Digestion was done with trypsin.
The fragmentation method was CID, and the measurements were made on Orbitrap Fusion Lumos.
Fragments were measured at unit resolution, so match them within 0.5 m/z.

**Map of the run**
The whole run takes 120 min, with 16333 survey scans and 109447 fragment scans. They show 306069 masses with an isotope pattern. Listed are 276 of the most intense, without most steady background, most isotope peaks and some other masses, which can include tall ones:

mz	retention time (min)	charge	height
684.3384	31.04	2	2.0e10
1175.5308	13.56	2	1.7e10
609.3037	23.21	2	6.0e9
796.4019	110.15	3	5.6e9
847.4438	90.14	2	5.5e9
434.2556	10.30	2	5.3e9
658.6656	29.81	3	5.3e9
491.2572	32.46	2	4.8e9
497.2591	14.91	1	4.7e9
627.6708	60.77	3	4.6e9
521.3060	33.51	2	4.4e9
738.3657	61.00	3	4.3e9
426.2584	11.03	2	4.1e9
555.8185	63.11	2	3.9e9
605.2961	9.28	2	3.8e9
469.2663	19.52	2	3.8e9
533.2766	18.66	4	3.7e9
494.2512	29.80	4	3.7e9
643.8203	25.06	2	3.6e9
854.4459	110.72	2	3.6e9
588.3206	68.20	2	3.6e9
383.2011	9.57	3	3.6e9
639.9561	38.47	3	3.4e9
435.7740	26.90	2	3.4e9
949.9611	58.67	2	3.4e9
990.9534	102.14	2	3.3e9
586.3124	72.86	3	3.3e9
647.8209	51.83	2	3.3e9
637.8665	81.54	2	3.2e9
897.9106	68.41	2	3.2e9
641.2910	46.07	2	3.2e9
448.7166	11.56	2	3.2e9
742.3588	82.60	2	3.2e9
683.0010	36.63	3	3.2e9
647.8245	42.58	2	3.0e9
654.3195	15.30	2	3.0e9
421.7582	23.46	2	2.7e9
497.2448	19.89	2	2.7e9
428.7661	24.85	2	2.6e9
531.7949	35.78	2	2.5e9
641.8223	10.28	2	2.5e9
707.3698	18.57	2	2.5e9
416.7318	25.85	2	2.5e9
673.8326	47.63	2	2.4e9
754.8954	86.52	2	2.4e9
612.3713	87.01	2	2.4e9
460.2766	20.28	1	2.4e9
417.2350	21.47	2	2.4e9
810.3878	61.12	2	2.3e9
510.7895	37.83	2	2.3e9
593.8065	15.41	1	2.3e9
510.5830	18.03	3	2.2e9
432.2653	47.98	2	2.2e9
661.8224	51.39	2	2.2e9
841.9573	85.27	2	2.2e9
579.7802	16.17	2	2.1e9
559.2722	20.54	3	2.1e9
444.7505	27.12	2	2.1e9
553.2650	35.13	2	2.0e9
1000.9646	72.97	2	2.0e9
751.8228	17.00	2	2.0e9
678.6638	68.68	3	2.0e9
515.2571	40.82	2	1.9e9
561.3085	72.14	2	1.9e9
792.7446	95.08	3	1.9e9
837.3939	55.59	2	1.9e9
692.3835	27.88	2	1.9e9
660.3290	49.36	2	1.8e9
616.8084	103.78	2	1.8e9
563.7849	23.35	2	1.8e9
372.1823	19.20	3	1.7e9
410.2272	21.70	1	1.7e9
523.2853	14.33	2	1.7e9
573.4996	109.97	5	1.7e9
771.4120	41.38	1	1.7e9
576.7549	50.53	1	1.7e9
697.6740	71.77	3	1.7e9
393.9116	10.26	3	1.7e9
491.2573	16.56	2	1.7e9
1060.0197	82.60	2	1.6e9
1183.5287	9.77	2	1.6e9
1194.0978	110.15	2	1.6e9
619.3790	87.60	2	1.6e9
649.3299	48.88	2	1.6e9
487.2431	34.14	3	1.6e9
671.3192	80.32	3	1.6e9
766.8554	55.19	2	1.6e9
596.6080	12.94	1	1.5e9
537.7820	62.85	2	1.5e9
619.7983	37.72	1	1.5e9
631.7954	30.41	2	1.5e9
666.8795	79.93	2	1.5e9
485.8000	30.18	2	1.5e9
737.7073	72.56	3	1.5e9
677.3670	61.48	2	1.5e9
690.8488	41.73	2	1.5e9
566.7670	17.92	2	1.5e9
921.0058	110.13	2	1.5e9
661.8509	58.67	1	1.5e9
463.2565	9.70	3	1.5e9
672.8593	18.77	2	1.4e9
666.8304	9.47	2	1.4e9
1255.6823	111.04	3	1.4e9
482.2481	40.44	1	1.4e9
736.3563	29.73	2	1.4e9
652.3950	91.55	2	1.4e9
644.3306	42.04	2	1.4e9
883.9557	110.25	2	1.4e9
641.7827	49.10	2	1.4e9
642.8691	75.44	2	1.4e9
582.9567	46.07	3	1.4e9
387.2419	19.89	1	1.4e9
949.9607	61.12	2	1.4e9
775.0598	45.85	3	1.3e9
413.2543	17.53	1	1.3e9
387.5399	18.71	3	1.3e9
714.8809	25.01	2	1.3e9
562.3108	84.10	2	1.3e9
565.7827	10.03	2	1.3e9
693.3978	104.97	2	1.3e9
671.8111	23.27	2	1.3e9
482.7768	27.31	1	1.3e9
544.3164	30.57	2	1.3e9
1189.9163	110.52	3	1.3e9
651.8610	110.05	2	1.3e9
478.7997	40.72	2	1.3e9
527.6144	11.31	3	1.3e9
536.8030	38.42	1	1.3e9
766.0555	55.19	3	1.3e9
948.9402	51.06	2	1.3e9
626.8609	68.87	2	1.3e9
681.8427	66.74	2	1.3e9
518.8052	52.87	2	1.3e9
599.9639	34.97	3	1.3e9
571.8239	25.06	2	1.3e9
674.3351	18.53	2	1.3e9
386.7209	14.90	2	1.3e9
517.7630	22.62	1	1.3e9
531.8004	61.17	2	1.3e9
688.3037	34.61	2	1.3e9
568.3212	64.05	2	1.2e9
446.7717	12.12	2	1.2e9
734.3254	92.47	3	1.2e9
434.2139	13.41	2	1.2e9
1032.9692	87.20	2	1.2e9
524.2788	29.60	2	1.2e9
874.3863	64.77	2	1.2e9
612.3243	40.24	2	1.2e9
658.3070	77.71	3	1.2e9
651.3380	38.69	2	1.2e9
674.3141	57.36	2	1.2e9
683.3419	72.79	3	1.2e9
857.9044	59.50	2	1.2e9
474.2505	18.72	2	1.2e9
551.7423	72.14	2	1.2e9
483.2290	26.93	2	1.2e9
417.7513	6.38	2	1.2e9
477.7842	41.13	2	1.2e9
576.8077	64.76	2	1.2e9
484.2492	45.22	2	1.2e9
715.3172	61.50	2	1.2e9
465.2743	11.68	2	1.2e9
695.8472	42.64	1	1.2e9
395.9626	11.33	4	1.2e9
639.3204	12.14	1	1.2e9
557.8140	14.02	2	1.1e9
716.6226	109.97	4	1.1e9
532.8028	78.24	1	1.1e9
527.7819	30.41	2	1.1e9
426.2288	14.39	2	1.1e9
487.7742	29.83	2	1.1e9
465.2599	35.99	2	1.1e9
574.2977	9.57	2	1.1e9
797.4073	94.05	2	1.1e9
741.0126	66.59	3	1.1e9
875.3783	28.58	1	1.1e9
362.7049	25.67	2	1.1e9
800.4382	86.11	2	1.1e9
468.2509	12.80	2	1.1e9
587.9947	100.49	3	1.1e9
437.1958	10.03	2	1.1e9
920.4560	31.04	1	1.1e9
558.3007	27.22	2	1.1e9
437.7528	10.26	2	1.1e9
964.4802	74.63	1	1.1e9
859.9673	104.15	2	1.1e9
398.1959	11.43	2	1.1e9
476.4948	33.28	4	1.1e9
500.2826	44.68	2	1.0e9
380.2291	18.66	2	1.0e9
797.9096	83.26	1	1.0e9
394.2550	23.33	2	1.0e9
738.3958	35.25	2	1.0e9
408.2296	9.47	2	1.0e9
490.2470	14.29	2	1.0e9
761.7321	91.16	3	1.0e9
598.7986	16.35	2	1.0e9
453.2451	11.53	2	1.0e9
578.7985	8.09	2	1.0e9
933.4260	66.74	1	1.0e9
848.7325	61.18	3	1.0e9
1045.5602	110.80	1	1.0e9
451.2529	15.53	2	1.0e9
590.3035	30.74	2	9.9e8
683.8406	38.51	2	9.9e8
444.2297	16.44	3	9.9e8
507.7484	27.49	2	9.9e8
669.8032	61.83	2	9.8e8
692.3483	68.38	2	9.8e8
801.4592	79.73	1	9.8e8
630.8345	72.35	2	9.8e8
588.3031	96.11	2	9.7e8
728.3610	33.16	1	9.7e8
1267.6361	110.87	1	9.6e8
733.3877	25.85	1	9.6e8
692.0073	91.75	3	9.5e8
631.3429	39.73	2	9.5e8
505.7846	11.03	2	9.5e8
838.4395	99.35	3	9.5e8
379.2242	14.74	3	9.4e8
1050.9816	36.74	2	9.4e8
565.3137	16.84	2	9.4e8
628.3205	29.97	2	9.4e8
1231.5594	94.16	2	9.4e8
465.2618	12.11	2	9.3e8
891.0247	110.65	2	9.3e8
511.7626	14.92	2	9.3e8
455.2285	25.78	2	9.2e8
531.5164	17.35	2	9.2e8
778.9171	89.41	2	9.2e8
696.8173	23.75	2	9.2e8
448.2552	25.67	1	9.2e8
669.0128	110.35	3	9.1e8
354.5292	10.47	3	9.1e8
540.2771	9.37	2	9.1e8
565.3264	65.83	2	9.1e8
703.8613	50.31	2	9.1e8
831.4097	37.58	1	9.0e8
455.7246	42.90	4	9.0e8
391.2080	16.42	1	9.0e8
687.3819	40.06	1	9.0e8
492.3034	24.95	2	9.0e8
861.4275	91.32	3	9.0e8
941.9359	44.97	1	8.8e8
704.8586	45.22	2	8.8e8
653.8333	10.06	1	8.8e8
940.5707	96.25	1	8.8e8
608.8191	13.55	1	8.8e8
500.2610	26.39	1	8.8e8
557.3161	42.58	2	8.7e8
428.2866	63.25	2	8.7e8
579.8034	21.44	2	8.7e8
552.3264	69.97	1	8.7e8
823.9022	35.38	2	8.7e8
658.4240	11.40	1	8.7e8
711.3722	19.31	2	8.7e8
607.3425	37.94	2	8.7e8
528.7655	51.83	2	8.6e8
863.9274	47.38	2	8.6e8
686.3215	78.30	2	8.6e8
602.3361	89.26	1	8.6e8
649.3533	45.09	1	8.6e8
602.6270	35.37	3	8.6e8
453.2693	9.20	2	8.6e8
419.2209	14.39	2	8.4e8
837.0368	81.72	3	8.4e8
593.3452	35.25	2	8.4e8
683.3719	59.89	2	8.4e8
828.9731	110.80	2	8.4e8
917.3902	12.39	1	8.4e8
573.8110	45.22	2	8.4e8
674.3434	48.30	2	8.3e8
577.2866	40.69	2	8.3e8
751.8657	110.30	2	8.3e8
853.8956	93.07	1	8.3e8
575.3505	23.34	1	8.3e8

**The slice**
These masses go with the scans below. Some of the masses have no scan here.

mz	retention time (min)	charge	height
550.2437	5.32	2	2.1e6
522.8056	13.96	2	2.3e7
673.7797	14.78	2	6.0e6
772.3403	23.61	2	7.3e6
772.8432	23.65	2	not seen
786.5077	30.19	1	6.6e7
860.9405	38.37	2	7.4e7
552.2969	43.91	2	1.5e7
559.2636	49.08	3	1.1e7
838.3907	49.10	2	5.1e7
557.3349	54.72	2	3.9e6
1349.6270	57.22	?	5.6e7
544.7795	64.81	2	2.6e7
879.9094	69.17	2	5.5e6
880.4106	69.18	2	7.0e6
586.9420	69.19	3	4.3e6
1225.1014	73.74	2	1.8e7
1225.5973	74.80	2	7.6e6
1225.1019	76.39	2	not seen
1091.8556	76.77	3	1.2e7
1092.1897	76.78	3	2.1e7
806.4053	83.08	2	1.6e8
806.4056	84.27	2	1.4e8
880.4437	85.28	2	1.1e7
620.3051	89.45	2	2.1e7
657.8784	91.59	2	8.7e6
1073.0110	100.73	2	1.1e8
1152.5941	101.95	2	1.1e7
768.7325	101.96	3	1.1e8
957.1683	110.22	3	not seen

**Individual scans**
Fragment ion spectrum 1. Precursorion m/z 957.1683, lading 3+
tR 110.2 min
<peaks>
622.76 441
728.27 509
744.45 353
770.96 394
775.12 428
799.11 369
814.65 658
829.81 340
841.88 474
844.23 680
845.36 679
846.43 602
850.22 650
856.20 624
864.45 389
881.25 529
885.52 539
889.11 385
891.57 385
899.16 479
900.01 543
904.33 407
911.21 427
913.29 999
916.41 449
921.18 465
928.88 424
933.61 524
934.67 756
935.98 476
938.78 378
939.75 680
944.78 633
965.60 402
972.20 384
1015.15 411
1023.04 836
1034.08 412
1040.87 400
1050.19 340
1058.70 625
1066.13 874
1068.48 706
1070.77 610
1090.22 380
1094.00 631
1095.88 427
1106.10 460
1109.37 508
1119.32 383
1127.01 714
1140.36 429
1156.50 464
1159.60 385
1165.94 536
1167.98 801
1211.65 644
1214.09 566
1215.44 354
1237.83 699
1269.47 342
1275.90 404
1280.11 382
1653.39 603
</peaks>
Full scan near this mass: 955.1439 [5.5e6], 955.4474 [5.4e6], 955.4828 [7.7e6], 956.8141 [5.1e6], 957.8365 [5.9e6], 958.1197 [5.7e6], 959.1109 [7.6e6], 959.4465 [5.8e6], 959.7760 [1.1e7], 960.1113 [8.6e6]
Likeliest peptide: unidentified

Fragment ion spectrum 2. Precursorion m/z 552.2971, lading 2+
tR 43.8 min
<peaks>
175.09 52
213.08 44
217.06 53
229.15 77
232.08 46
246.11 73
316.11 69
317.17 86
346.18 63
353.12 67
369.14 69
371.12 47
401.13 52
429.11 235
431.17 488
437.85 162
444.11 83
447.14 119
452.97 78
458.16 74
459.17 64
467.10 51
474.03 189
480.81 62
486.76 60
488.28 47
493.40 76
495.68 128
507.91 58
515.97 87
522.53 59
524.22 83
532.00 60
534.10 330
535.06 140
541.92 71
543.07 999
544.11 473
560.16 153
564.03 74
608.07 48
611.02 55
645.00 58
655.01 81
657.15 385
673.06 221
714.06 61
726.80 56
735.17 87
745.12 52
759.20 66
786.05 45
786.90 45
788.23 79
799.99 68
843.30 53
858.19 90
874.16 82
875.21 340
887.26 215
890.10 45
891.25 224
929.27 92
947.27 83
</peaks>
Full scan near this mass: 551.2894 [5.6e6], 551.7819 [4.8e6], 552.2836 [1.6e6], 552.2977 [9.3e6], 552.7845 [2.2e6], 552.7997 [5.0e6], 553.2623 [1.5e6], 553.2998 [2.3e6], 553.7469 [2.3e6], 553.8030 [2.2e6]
Likeliest peptide: LDSMLINAAR
Conf.: 0.99
Marked peaks: y1 at 175.09, y2 at 246.11, y3 at 317.17, y4 at 431.17, y6 at 657.15, y7 at 788.23, y8 at 875.21, y9²⁺ at 495.68, b3 at 316.11, b4 at 447.14, b5 at 560.16, b6 at 673.06, b8 at 858.19, b9 at 929.27, b6-H2O at 655.01, a7 at 759.20, b4-H2O or y8-H2O²⁺ at 429.11, p-H2O²⁺ at 543.07

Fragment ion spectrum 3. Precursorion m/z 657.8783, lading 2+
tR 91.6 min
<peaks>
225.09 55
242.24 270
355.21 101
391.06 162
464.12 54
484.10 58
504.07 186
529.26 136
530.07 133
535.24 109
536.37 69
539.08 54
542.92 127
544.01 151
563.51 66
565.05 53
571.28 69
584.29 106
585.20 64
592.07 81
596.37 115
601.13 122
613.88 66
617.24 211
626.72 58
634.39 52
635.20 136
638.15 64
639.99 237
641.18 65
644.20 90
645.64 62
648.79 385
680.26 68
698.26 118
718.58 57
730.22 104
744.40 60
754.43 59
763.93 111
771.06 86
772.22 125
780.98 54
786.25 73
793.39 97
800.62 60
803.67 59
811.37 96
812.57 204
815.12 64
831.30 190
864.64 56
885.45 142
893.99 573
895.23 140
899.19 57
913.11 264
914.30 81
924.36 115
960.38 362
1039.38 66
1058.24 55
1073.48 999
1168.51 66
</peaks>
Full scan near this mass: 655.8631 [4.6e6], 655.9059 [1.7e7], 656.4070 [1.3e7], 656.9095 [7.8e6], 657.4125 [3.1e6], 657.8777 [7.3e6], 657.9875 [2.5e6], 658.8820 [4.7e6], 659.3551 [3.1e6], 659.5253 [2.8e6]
Likeliest peptide: LQIETLLLDEK
Conf.: 0.99
Marked peaks: y3 at 391.06, y4 at 504.07, y5 at 617.24, y6 at 730.22, y7 at 831.30, y8 at 960.38, y9 at 1073.48, y10²⁺ at 601.13, b3 at 355.21, b4 at 484.10, b5 at 585.20, b6 at 698.26, b7 at 811.37, b8 at 924.36, b9 at 1039.38, b10 at 1168.51, b2-NH3 at 225.09, b6-H2O at 680.26, b7-H2O at 793.39, p-H2O²⁺ at 648.79

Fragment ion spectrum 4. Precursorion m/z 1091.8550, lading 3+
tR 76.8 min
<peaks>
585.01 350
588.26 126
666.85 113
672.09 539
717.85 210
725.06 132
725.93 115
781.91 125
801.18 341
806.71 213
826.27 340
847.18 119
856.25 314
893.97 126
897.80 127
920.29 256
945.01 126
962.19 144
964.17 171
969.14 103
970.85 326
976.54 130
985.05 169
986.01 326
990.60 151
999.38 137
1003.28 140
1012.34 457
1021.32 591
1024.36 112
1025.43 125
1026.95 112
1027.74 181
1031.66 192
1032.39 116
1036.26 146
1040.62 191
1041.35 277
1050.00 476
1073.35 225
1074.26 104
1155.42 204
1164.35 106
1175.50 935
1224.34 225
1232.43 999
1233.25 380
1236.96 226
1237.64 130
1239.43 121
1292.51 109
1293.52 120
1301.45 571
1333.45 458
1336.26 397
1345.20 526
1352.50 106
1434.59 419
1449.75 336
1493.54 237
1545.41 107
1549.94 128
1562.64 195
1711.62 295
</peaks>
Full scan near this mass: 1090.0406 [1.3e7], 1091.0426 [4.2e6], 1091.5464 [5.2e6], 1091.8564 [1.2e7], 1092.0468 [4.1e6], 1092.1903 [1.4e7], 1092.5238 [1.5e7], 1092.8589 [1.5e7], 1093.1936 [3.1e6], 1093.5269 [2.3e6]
Likeliest peptide: TSEEEHIPIQEGVYVQTTGPNYESPAEIR
Conf.: 0.99
Marked peaks: y5 at 585.01, y6 at 672.09, y7 at 801.18, y8 at 964.17, y10 at 1175.50, y10²⁺ at 588.26, y11 at 1232.43, y12 at 1333.45, y13 at 1434.59, y13²⁺ at 717.85, y14 at 1562.64, y14²⁺ at 781.91, y22²⁺ at 1224.34, y26³⁺ at 986.01, b7 at 826.27, b9 at 1036.26, b10 at 1164.35, b11 at 1293.52, b13 at 1449.75, b14²⁺ at 806.71, b15 at 1711.62, b15²⁺ at 856.25, b16²⁺ at 920.29, b17²⁺ at 970.85, b18²⁺ at 1021.32, b19²⁺ at 1050.00, b21²⁺ at 1155.42, b22²⁺ at 1236.96, b23²⁺ at 1301.45, b24²⁺ at 1345.20, b27²⁺ at 1493.54, b28²⁺ at 1549.94, b18-H2O²⁺ at 1012.34, b23-H2O²⁺ at 1292.51, y11 M+1 at 1233.25

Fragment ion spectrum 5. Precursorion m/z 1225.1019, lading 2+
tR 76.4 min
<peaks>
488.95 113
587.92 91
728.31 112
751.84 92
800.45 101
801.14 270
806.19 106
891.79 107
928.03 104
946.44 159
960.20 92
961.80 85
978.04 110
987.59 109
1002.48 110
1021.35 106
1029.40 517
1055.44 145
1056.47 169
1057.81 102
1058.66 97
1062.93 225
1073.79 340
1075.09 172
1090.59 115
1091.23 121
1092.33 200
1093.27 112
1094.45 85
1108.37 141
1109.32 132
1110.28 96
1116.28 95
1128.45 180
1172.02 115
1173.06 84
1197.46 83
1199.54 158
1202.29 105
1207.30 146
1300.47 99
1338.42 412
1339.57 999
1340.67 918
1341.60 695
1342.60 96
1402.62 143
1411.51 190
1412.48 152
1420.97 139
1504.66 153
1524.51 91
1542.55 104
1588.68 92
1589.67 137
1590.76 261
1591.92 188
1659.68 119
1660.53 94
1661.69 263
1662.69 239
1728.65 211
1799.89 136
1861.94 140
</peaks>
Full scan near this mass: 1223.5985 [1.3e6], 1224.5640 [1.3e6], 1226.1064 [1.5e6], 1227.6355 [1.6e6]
Likeliest peptide: SQVFSTAADNQTAVDINVVQGER
Conf.: 0.99
Marked peaks: y9 at 1029.40, y10 at 1128.45, y11 at 1199.54, y12 at 1300.47, y14 at 1542.55, y16 at 1728.65, y17 at 1799.89, b10 at 1021.35, b14-H2O at 1402.62

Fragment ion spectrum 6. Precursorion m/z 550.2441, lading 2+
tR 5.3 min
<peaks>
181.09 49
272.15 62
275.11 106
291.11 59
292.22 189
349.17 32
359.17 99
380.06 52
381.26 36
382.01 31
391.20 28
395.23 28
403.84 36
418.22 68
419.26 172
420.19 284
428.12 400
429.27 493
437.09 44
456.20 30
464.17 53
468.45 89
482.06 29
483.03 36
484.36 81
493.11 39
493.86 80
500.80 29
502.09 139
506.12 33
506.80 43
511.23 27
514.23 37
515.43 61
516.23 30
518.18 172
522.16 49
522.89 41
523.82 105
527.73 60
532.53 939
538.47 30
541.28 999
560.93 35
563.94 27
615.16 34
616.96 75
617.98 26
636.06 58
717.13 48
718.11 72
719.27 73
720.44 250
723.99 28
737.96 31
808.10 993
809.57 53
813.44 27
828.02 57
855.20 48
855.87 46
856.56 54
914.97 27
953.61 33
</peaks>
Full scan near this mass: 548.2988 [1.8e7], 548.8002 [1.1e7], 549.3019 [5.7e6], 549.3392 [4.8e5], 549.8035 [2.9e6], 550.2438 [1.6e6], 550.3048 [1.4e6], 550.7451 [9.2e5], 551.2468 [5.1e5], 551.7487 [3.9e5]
Likeliest peptide: YQGDNYSPR
Conf.: 0.99
Marked peaks: y2 at 272.15, y3 at 359.17, y4 at 522.16, y7 at 808.10, b2 at 292.22, b3 at 349.17, b4 at 464.17, b2-NH3 at 275.11, p-H2O²⁺ at 541.28

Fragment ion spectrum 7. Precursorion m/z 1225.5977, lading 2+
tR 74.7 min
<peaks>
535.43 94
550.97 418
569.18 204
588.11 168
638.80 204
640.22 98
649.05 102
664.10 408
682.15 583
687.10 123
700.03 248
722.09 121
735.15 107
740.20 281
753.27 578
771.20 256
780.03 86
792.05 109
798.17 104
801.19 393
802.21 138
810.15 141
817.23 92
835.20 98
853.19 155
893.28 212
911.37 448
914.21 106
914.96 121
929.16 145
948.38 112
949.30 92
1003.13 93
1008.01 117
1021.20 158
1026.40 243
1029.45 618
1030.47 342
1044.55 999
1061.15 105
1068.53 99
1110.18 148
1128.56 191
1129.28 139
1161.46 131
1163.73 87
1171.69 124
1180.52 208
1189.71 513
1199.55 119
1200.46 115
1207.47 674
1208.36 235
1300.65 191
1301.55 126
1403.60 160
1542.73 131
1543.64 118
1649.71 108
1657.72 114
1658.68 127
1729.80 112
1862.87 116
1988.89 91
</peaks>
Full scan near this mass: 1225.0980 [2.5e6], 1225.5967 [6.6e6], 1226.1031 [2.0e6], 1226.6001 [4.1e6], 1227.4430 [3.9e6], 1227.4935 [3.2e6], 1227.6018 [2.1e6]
Relative to scan 5, the neutral mass is about 0.99 Da heavier. Recurring here: scan 5's b10, y9, y10, y11 and y12.
Likeliest peptide: SQVFSTAADNQ[Deamidated]TAVDINVVQGER
Conf.: 0.60
Runners-up: SQVFSTAADN[Deamidated]QTAVDINVVQGER, 0.30
Marked peaks (top candidate): y5 at 588.11, y6 at 687.10, y7 at 801.19, y8 at 914.21, y9 at 1029.45, y10 at 1128.56, y11 at 1199.55, y12 at 1300.65, y15 at 1658.68, y16 at 1729.80, y19 at 1988.89, y20²⁺ at 1068.53, b8 at 792.05, b10 at 1021.20, b16 at 1649.71, b18 at 1862.87, b10-H2O at 1003.13, b14-H2O at 1403.60, y7 M+1 at 802.21, y9 M+1 at 1030.47, y12 M+1 at 1301.55

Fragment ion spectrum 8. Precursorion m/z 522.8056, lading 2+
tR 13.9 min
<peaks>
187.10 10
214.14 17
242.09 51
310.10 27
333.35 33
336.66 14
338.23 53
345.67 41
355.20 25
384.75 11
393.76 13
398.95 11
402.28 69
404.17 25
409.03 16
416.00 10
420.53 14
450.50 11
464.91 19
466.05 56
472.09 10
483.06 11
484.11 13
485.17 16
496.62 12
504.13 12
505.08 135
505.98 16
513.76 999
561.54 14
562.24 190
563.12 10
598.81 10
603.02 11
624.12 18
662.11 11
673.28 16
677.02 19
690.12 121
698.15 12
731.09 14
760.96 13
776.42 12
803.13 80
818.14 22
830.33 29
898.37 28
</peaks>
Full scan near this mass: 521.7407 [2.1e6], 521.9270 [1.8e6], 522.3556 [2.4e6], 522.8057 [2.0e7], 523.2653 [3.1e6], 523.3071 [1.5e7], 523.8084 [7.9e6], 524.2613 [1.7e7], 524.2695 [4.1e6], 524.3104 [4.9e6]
Likeliest peptide: QIIQGTASVK
Conf.: 0.95
Marked peaks: y3 at 333.35, y4 at 404.17, y5 at 505.08, y6 at 562.24, y7 at 690.12, y7²⁺ at 345.67, y8²⁺ at 402.28, b2 at 242.09, b3 at 355.20, b3-NH3 at 338.23, b4-NH3 at 466.05, p-H2O²⁺ at 513.76, y5 M+1 at 505.98, y6 M+1 at 563.12

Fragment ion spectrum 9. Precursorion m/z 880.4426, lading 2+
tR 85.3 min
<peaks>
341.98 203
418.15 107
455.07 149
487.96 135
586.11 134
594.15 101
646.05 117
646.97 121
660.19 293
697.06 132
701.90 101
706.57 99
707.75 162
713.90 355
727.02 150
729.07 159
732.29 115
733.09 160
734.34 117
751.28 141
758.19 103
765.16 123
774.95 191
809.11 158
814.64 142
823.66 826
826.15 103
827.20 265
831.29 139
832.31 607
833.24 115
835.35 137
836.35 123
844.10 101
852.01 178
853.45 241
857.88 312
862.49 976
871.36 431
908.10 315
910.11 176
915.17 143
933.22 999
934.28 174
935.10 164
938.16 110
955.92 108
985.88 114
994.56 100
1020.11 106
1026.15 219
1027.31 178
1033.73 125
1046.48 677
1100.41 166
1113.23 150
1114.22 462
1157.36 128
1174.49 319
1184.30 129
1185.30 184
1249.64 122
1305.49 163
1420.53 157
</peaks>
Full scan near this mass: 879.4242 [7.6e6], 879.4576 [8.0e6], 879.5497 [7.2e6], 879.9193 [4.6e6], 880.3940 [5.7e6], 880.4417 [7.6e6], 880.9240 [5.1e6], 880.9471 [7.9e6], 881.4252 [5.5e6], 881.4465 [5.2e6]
Likeliest peptide: LPEDMQITGDLEGTIK
Conf.: 0.99
Marked peaks: y4 at 418.15, y6 at 660.19, y8 at 832.31, y9 at 933.22, y10 at 1046.48, y11 at 1174.49, y12 at 1305.49, y13 at 1420.53, y15²⁺ at 823.66, b4 at 455.07, b5 at 586.11, b6 at 713.90, b7 at 827.20, b10 at 1100.41, y7-NH3 at 758.19, b6-NH3 at 697.06, b7-H2O at 809.11, p-H2O²⁺ at 871.36, y8 M+1 at 833.24, y9 M+1 at 934.28

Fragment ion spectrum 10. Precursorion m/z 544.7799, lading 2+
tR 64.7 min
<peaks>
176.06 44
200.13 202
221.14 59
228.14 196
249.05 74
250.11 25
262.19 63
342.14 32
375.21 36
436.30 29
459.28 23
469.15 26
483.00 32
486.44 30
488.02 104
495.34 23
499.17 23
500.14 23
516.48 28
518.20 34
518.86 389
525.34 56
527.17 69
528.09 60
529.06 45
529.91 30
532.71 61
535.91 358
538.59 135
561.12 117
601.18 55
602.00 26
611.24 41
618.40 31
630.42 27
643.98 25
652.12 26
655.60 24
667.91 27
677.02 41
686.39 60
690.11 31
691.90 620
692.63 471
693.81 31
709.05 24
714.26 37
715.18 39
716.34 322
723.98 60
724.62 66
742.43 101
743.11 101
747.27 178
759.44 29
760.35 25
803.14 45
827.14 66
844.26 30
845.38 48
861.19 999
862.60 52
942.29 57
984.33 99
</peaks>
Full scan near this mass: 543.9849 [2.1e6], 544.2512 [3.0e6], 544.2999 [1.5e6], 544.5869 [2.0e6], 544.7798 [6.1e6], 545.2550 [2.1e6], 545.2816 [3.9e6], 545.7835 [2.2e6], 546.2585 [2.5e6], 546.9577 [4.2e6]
Likeliest peptide: NINWWLDK
Conf.: 0.95
Marked peaks: y2 at 262.19, y3 at 375.21, y4 at 561.12, y5 at 747.27, y6 at 861.19, y7²⁺ at 488.02, b2 at 228.14, b3 at 342.14, b5 at 714.26, b6 at 827.14, b7 at 942.29, y6-NH3 at 844.26, a2 at 200.13, p-H2O²⁺ at 535.91

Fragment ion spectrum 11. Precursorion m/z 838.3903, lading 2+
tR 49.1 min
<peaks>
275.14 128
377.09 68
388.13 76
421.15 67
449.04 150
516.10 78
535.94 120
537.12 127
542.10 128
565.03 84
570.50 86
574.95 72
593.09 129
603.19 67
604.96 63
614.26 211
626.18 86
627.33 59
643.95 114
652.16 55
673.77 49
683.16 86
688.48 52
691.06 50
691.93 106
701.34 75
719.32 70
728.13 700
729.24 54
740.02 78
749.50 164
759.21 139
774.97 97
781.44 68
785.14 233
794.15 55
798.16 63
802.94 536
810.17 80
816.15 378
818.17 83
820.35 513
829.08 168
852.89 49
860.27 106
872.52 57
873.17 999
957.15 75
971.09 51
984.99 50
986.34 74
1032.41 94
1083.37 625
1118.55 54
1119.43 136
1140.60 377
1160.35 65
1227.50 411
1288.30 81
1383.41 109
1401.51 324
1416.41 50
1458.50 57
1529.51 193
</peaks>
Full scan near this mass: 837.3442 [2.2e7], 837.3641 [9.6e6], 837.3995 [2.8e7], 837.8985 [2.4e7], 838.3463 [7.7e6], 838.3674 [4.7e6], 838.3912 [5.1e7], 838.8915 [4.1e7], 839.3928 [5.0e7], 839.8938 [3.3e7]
Likeliest peptide: GYC[Nethylmaleimide]SGPLGGDQQIGAK
Conf.: 0.99
Marked peaks: y3 at 275.14, y4 at 388.13, y5 at 516.10, y6 at 643.95, y7 at 759.21, y8 at 816.15, y9 at 873.17, y10 at 986.34, y11 at 1083.37, y11²⁺ at 542.10, y12 at 1140.60, y12²⁺ at 570.50, y13 at 1227.50, y13²⁺ at 614.26, y14²⁺ at 728.13, y15²⁺ at 810.17, b3 at 449.04, b4 at 535.94, b5 at 593.09, b7 at 802.94, b8 at 860.27, b10 at 1032.41, b11 at 1160.35, b12 at 1288.30, b13 at 1401.51, b14 at 1458.50, b15 at 1529.51, y6-H2O at 626.18, y8-H2O at 798.16, y14-H2O²⁺ at 719.32, b5-H2O at 574.95, b7-H2O at 785.14, b13-H2O at 1383.41, a3 at 421.15, a5 at 565.03, p-H2O²⁺ at 829.08

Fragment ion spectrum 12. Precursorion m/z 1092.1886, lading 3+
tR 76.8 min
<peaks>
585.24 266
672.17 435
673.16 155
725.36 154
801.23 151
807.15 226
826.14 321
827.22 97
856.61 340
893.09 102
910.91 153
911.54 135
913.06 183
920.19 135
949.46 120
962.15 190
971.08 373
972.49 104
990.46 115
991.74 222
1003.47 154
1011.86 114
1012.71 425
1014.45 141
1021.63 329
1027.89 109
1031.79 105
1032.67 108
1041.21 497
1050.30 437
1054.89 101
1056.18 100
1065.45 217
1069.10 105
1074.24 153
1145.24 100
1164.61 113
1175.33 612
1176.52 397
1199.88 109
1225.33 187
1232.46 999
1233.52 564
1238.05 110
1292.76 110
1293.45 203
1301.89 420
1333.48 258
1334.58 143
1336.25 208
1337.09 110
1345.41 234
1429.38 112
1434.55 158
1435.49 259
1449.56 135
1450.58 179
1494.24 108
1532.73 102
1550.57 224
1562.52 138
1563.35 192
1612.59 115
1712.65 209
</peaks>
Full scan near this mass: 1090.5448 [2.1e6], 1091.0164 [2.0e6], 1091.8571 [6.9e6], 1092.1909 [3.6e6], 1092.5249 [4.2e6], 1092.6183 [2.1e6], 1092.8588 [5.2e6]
Likeliest peptide: TSEEEHIPIQEGVYVQTTGPNYESPAEIR picked at isotope +1
Conf.: 0.55
Runners-up: TSEEEHIPIQEGVYVQTTGPN[Deamidated]YESPAEIR, 0.45
Marked peaks (top candidate): y5 at 585.24, y6 at 672.17, y7 at 801.23, y10 at 1175.33, y11 at 1232.46, y12 at 1333.48, y13 at 1434.55, y14 at 1562.52, y16²⁺ at 913.06, b7 at 826.14, b11 at 1293.45, b13 at 1449.56, b13²⁺ at 725.36, b14 at 1612.59, b15²⁺ at 856.61, b16²⁺ at 920.19, b17²⁺ at 971.08, b18²⁺ at 1021.63, b19²⁺ at 1050.30, b23²⁺ at 1301.89, b26²⁺ at 1429.38, b28²⁺ at 1550.57, b16-H2O²⁺ at 911.54, y6 M+1 at 673.16, b7 M+1 at 827.22, y10 M+1 at 1176.52, y11 M+1 at 1233.52, y12 M+1 at 1334.58

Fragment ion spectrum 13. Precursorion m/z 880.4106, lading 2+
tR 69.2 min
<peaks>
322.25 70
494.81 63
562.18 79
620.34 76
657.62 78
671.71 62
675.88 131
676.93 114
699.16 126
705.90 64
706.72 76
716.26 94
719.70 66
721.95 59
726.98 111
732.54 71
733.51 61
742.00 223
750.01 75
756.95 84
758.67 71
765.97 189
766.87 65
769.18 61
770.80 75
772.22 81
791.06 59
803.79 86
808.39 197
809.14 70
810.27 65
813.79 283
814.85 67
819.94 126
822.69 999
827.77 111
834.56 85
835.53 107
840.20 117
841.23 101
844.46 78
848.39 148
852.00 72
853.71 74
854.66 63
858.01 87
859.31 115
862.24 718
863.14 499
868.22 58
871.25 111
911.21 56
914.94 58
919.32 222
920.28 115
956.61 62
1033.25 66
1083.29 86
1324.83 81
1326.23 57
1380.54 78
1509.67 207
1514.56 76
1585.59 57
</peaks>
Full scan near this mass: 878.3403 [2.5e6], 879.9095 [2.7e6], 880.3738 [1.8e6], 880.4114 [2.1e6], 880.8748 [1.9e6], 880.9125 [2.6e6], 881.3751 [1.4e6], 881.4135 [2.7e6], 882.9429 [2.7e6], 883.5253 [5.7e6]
Likeliest peptide: HIEDTMIAGDWISDR picked at isotope +1
Conf.: 0.75
Runners-up: anything else, 0.25
Marked peaks: y6 at 791.06, y7 at 848.39, y8 at 919.32, b6 at 726.98, b7 at 840.20, b8 at 911.21, b10 at 1083.29, a6 at 699.16, y8 M+1 at 920.28

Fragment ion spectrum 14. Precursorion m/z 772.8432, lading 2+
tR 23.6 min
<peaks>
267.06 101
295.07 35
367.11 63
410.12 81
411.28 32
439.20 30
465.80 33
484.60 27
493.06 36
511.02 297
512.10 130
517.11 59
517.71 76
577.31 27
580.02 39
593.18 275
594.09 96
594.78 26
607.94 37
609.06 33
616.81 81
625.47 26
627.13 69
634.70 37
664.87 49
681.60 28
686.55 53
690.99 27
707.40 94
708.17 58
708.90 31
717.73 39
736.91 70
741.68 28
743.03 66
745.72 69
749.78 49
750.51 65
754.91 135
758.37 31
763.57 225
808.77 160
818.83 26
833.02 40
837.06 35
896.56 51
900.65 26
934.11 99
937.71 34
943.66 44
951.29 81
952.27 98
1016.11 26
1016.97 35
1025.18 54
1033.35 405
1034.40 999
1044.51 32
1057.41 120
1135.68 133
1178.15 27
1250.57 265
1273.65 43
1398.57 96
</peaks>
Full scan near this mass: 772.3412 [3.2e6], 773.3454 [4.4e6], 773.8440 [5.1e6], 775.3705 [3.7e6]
Likeliest peptide: YMDTPQ[Deamidated]TNPEGYK
Conf.: 0.40
Runners-up: YMDTPQTN[Deamidated]PEGYK, 0.25; YMDTPQTNPEGYK picked at isotope +1, 0.25
Marked peaks (top candidate): y3 at 367.11, y5 at 593.18, y6 at 707.40, y9 at 1034.40, y9²⁺ at 517.71, y10 at 1135.68, y11 at 1250.57, b2 at 295.07, b3 at 410.12, b4 at 511.02, b8 at 952.27, b12 at 1398.57, y11-H2O²⁺ at 616.81, b4-H2O at 493.06, a2 at 267.06, p-H2O²⁺ at 763.57, b3 M+1 at 411.28, b4 M+1 at 512.10, y5 M+1 at 594.09

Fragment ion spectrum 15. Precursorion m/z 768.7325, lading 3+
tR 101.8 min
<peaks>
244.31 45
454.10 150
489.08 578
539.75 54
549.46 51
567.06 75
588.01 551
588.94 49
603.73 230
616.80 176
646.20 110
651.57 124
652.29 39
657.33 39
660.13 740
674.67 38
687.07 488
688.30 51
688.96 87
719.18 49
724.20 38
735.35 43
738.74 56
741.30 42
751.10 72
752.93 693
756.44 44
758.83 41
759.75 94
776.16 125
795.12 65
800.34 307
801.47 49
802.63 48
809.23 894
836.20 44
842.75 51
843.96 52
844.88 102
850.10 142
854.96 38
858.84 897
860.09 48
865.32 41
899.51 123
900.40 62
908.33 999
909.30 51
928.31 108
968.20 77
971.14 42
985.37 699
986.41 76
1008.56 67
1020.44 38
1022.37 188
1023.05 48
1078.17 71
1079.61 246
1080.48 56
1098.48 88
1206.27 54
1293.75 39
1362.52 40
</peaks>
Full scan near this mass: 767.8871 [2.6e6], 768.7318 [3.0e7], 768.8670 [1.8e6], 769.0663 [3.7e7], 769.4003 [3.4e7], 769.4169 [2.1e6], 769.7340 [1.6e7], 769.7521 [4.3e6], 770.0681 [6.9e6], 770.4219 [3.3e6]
Likeliest peptide: AVMHSNIPLDQLGQIVVC[Nethylmaleimide]NK
Conf.: 0.99
Marked peaks: y3 at 489.08, y4 at 588.01, y5 at 687.07, y6 at 800.34, y7 at 928.31, y8 at 985.37, y9 at 1098.48, y13²⁺ at 776.16, b10²⁺ at 539.75, b11 at 1206.27, b11²⁺ at 603.73, b12²⁺ at 660.13, b13²⁺ at 688.96, b14²⁺ at 752.93, b15²⁺ at 809.23, b16²⁺ at 858.84, b17²⁺ at 908.33, b18²⁺ at 1022.37, b19²⁺ at 1079.61, b17-H2O²⁺ at 899.51, b12-H2O²⁺ or b12-NH3²⁺ at 651.57, b8 or b16-H2O²⁺ at 850.10, y4 M+1 at 588.94, y6 M+1 at 801.47, y8 M+1 at 986.41

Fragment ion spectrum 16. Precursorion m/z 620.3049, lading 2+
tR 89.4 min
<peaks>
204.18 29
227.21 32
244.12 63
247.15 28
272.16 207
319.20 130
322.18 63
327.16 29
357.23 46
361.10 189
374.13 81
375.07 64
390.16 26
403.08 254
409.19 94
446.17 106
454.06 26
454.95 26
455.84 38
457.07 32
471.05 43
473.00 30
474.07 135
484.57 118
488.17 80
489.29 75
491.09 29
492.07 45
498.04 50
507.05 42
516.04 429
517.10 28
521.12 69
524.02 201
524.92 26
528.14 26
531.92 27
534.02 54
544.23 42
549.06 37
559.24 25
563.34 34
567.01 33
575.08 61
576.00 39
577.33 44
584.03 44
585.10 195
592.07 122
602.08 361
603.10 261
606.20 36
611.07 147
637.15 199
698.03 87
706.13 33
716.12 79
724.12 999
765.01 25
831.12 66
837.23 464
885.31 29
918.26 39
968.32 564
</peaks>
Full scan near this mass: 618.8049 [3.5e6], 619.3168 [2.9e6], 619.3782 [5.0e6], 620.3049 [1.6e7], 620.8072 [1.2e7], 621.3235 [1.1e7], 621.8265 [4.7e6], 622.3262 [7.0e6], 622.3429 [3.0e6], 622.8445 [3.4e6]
Likeliest peptide: DGVMISLDSFR
Conf.: 0.99
Marked peaks: y2 at 322.18, y3 at 409.19, y4 at 524.02, y5 at 637.15, y5²⁺ at 319.20, y6 at 724.12, y7 at 837.23, y8 at 968.32, y8²⁺ at 484.57, b3 at 272.16, b4 at 403.08, b5 at 516.04, b7 at 716.12, b8 at 831.12, b9 at 918.26, y4-NH3 at 507.05, y6-H2O at 706.13, b5-H2O at 498.04, b6-H2O at 585.10, b7-H2O at 698.03, p-H2O²⁺ at 611.07, b5 M+1 at 517.10, y4 M+1 at 524.92

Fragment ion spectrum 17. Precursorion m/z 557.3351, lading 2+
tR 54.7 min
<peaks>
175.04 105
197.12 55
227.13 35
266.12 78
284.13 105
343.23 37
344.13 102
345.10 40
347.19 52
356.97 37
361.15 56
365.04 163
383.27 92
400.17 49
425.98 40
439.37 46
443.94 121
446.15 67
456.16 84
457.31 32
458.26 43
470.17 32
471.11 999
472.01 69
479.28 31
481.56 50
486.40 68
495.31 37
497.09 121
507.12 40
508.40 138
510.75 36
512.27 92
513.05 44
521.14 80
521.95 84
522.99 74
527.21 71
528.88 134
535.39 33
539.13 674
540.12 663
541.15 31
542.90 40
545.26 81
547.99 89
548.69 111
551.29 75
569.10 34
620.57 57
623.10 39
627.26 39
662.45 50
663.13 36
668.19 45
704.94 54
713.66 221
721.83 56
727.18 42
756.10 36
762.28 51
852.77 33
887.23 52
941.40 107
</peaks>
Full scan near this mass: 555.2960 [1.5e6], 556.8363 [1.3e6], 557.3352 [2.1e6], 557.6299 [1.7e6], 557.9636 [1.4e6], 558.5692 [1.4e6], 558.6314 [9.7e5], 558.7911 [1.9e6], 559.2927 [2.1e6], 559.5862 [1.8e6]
Likeliest peptide: TAPVSLVTIGR
Conf.: 0.65
Runners-up: anything else, 0.35
Marked peaks: y1 at 175.04, y4 at 446.15, y5 at 545.26, y9 at 941.40, y9²⁺ at 471.11, b5 at 456.16, b7 at 668.19, y5-H2O at 527.21, b6-H2O at 551.29, b5 M+1 at 457.31

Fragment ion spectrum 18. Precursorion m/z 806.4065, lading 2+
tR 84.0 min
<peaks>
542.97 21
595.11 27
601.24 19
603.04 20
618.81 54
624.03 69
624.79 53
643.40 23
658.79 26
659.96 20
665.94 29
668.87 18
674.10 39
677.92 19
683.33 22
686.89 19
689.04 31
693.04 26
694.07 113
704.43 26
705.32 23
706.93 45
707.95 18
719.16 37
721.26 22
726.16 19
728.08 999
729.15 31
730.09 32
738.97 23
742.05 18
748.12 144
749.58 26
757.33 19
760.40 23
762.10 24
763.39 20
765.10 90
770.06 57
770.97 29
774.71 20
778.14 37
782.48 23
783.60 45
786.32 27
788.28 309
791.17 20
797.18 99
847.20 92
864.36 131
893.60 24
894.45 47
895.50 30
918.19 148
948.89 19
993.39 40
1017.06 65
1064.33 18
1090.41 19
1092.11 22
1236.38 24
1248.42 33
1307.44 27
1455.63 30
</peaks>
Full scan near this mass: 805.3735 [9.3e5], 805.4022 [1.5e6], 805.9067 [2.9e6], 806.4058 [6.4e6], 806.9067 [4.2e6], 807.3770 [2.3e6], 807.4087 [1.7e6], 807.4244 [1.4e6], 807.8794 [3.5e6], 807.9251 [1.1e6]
Likeliest peptide: GVPC[Nethylmaleimide]LVAVEQDATGK
Conf.: 0.99
Marked peaks: y7 at 748.12, y8 at 847.20, y9 at 918.19, y13²⁺ at 728.08, b5 at 595.11, b6 at 694.07, b7 at 765.10, b8 at 864.36, b9 at 993.39, b11 at 1236.38, b12 at 1307.44, y7-H2O at 730.09, p-H2O²⁺ at 797.18

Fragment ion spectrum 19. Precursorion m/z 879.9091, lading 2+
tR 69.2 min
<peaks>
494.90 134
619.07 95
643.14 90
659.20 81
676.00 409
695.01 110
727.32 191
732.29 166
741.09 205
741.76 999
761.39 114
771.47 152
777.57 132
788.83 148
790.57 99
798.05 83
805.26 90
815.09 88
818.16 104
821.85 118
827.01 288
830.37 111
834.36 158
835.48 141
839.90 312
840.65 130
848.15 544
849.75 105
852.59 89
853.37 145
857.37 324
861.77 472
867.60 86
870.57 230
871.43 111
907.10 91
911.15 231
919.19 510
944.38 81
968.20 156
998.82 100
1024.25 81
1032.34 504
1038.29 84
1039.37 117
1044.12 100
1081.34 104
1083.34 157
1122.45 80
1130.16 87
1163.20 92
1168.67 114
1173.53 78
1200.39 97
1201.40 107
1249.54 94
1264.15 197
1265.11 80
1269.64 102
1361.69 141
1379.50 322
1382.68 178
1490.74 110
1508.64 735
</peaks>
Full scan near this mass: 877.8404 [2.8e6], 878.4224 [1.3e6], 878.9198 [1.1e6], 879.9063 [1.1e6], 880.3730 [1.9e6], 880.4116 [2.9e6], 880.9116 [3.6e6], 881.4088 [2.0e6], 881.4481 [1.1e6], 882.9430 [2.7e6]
Likeliest peptide: HIEDTMIAGDWISDR
Conf.: 0.99
Marked peaks: y5 at 676.00, y7 at 848.15, y8 at 919.19, y9 at 1032.34, y10 at 1163.20, y12 at 1379.50, y13 at 1508.64, b4 at 494.90, b6 at 727.32, b7 at 839.90, b8 at 911.15, b9 at 968.20, b10 at 1083.34, p-H2O²⁺ at 870.57

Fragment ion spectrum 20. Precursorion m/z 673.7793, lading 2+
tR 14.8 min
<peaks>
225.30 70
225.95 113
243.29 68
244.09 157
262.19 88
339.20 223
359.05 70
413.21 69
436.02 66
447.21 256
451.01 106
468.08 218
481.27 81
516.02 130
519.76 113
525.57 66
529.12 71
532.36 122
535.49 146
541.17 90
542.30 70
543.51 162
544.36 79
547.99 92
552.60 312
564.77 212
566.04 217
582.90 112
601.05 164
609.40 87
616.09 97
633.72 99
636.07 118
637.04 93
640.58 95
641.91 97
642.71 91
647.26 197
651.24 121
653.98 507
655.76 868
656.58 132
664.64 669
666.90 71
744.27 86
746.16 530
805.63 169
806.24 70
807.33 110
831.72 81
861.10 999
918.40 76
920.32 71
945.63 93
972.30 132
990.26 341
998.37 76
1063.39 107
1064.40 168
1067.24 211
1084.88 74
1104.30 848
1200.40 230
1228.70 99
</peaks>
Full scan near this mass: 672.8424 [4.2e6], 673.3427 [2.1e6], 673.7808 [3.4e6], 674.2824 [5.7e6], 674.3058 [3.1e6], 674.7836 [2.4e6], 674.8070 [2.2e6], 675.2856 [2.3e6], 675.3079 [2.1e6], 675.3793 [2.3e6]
Likeliest peptide: EINEDAC[Nethylmaleimide]NADK
Conf.: 0.98
Marked peaks: y2 at 262.19, y4 at 447.21, y6 at 746.16, y7 at 861.10, y8 at 990.26, y9 at 1104.30, y9²⁺ at 552.60, y10²⁺ at 609.40, b5 at 601.05, b10 at 1200.40, y2-H2O at 244.09, y8-H2O at 972.30, b3-H2O at 339.20, b4-H2O at 468.08, b9-H2O at 1067.24, p-H2O²⁺ at 664.64

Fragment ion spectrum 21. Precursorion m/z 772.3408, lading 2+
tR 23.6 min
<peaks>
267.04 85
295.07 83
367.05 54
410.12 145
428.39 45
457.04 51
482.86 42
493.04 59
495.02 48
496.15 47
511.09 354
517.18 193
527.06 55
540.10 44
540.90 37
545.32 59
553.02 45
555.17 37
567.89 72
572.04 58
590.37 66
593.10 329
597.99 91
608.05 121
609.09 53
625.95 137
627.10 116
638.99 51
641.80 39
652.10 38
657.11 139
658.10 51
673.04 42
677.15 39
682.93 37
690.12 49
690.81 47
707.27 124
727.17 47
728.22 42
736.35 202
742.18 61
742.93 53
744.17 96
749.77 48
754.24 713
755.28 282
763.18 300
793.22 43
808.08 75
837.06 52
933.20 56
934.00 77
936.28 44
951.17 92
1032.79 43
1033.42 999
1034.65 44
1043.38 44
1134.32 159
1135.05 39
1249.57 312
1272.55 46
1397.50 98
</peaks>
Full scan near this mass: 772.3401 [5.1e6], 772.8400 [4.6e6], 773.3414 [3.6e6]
Likeliest peptide: YMDTPQTNPEGYK
Conf.: 0.99
Marked peaks: y3 at 367.05, y5 at 593.10, y6 at 707.27, y8 at 936.28, y9 at 1033.42, y9²⁺ at 517.18, y10 at 1134.32, y10²⁺ at 567.89, y11 at 1249.57, y12²⁺ at 690.81, b2 at 295.07, b3 at 410.12, b4 at 511.09, b5 at 608.05, b6 at 736.35, b8 at 951.17, b12 at 1397.50, b4-H2O at 493.04, b8-H2O at 933.20, a2 at 267.04, p-H2O²⁺ at 763.18, b5 M+1 at 609.09

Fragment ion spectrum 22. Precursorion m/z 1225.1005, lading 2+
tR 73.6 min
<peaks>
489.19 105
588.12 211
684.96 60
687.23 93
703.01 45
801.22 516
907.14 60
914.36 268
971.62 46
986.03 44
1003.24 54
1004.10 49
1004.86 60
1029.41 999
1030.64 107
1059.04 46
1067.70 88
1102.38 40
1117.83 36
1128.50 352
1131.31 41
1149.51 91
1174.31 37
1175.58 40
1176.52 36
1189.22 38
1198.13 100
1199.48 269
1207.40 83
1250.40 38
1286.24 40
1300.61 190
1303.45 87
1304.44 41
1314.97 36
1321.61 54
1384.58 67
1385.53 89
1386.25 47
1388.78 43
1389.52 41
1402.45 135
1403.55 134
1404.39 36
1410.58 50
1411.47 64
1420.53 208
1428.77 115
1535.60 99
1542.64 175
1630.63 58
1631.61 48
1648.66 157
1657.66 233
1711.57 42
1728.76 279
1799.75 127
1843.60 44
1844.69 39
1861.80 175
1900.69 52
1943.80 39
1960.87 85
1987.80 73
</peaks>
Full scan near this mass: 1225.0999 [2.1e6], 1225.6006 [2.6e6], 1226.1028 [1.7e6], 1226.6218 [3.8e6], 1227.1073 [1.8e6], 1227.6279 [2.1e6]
The same precursor as scan 5, but 3 min earlier. Recurring here: that scan's y9, y10, y11, y12, y14, y16 and y17.
Likeliest peptide: SQVFSTAADNQTAVDINVVQGER
Conf.: 0.99
Marked peaks: y4 at 489.19, y5 at 588.12, y6 at 687.23, y7 at 801.22, y8 at 914.36, y9 at 1029.41, y10 at 1128.50, y11 at 1199.48, y12 at 1300.61, y13 at 1428.77, y14 at 1542.64, y15 at 1657.66, y16 at 1728.76, y17 at 1799.75, y18 at 1900.69, y19 at 1987.80, b11 at 1149.51, b12 at 1250.40, b13 at 1321.61, b14 at 1420.53, b15 at 1535.60, b16 at 1648.66, b18 at 1861.80, b19 at 1960.87, y13-H2O at 1410.58, y20-H2O²⁺ at 1059.04, b10-H2O at 1003.24, b11-H2O at 1131.31, b13-H2O at 1303.45, b14-H2O at 1402.45, b16-H2O at 1630.63, b19-NH3 at 1943.80

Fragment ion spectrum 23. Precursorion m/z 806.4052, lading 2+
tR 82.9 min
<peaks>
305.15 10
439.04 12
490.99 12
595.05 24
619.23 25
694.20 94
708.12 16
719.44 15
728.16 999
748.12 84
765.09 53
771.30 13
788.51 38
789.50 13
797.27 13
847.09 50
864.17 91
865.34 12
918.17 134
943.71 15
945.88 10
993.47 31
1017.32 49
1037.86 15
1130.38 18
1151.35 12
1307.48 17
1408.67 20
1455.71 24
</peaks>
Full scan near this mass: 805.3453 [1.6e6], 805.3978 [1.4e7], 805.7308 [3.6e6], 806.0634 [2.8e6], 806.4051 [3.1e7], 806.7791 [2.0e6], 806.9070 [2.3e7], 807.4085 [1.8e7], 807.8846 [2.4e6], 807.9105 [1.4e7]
Same precursor as scan 18. Shared peaks include scan 18's b7, b8, b9, b12, y7, y8, y9 and y13²⁺.
Likeliest peptide: GVPC[Nethylmaleimide]LVAVEQDATGK
Conf.: 0.99
Marked peaks: y5 at 490.99, y6 at 619.23, y7 at 748.12, y8 at 847.09, y9 at 918.17, y10 at 1017.32, y13 at 1455.71, y13²⁺ at 728.16, b5 at 595.05, b6 at 694.20, b7 at 765.09, b8 at 864.17, b9 at 993.47, b12 at 1307.48, b8 M+1 at 865.34

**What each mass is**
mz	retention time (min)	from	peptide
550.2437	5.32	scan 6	YQGDNYSPR
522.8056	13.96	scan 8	QIIQGTASVK
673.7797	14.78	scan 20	EINEDAC[Nethylmaleimide]NADK
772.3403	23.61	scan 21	YMDTPQTNPEGYK
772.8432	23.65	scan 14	YMDTPQ[Deamidated]TNPEGYK (uncertain)
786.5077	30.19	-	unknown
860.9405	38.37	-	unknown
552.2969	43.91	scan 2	LDSMLINAAR
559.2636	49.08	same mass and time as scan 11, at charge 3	GYC[Nethylmaleimide]SGPLGGDQQIGAK
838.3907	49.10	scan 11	GYC[Nethylmaleimide]SGPLGGDQQIGAK
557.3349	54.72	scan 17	TAPVSLVTIGR (uncertain)
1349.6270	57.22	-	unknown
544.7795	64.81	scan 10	NINWWLDK
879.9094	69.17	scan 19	HIEDTMIAGDWISDR
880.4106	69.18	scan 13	HIEDTMIAGDWISDR picked at isotope +1 (uncertain)
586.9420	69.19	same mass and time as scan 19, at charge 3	HIEDTMIAGDWISDR
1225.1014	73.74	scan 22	SQVFSTAADNQTAVDINVVQGER
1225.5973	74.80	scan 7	SQVFSTAADNQ[Deamidated]TAVDINVVQGER (site uncertain)
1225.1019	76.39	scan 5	SQVFSTAADNQTAVDINVVQGER
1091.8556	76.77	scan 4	TSEEEHIPIQEGVYVQTTGPNYESPAEIR
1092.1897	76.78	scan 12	TSEEEHIPIQEGVYVQTTGPNYESPAEIR picked at isotope +1 (uncertain)
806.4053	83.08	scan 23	GVPC[Nethylmaleimide]LVAVEQDATGK
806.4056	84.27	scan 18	GVPC[Nethylmaleimide]LVAVEQDATGK
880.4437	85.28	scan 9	LPEDMQITGDLEGTIK
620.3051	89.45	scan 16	DGVMISLDSFR
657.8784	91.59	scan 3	LQIETLLLDEK
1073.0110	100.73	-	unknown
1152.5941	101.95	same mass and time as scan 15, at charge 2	AVMHSNIPLDQLGQIVVC[Nethylmaleimide]NK
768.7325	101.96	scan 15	AVMHSNIPLDQLGQIVVC[Nethylmaleimide]NK
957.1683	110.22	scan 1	unknown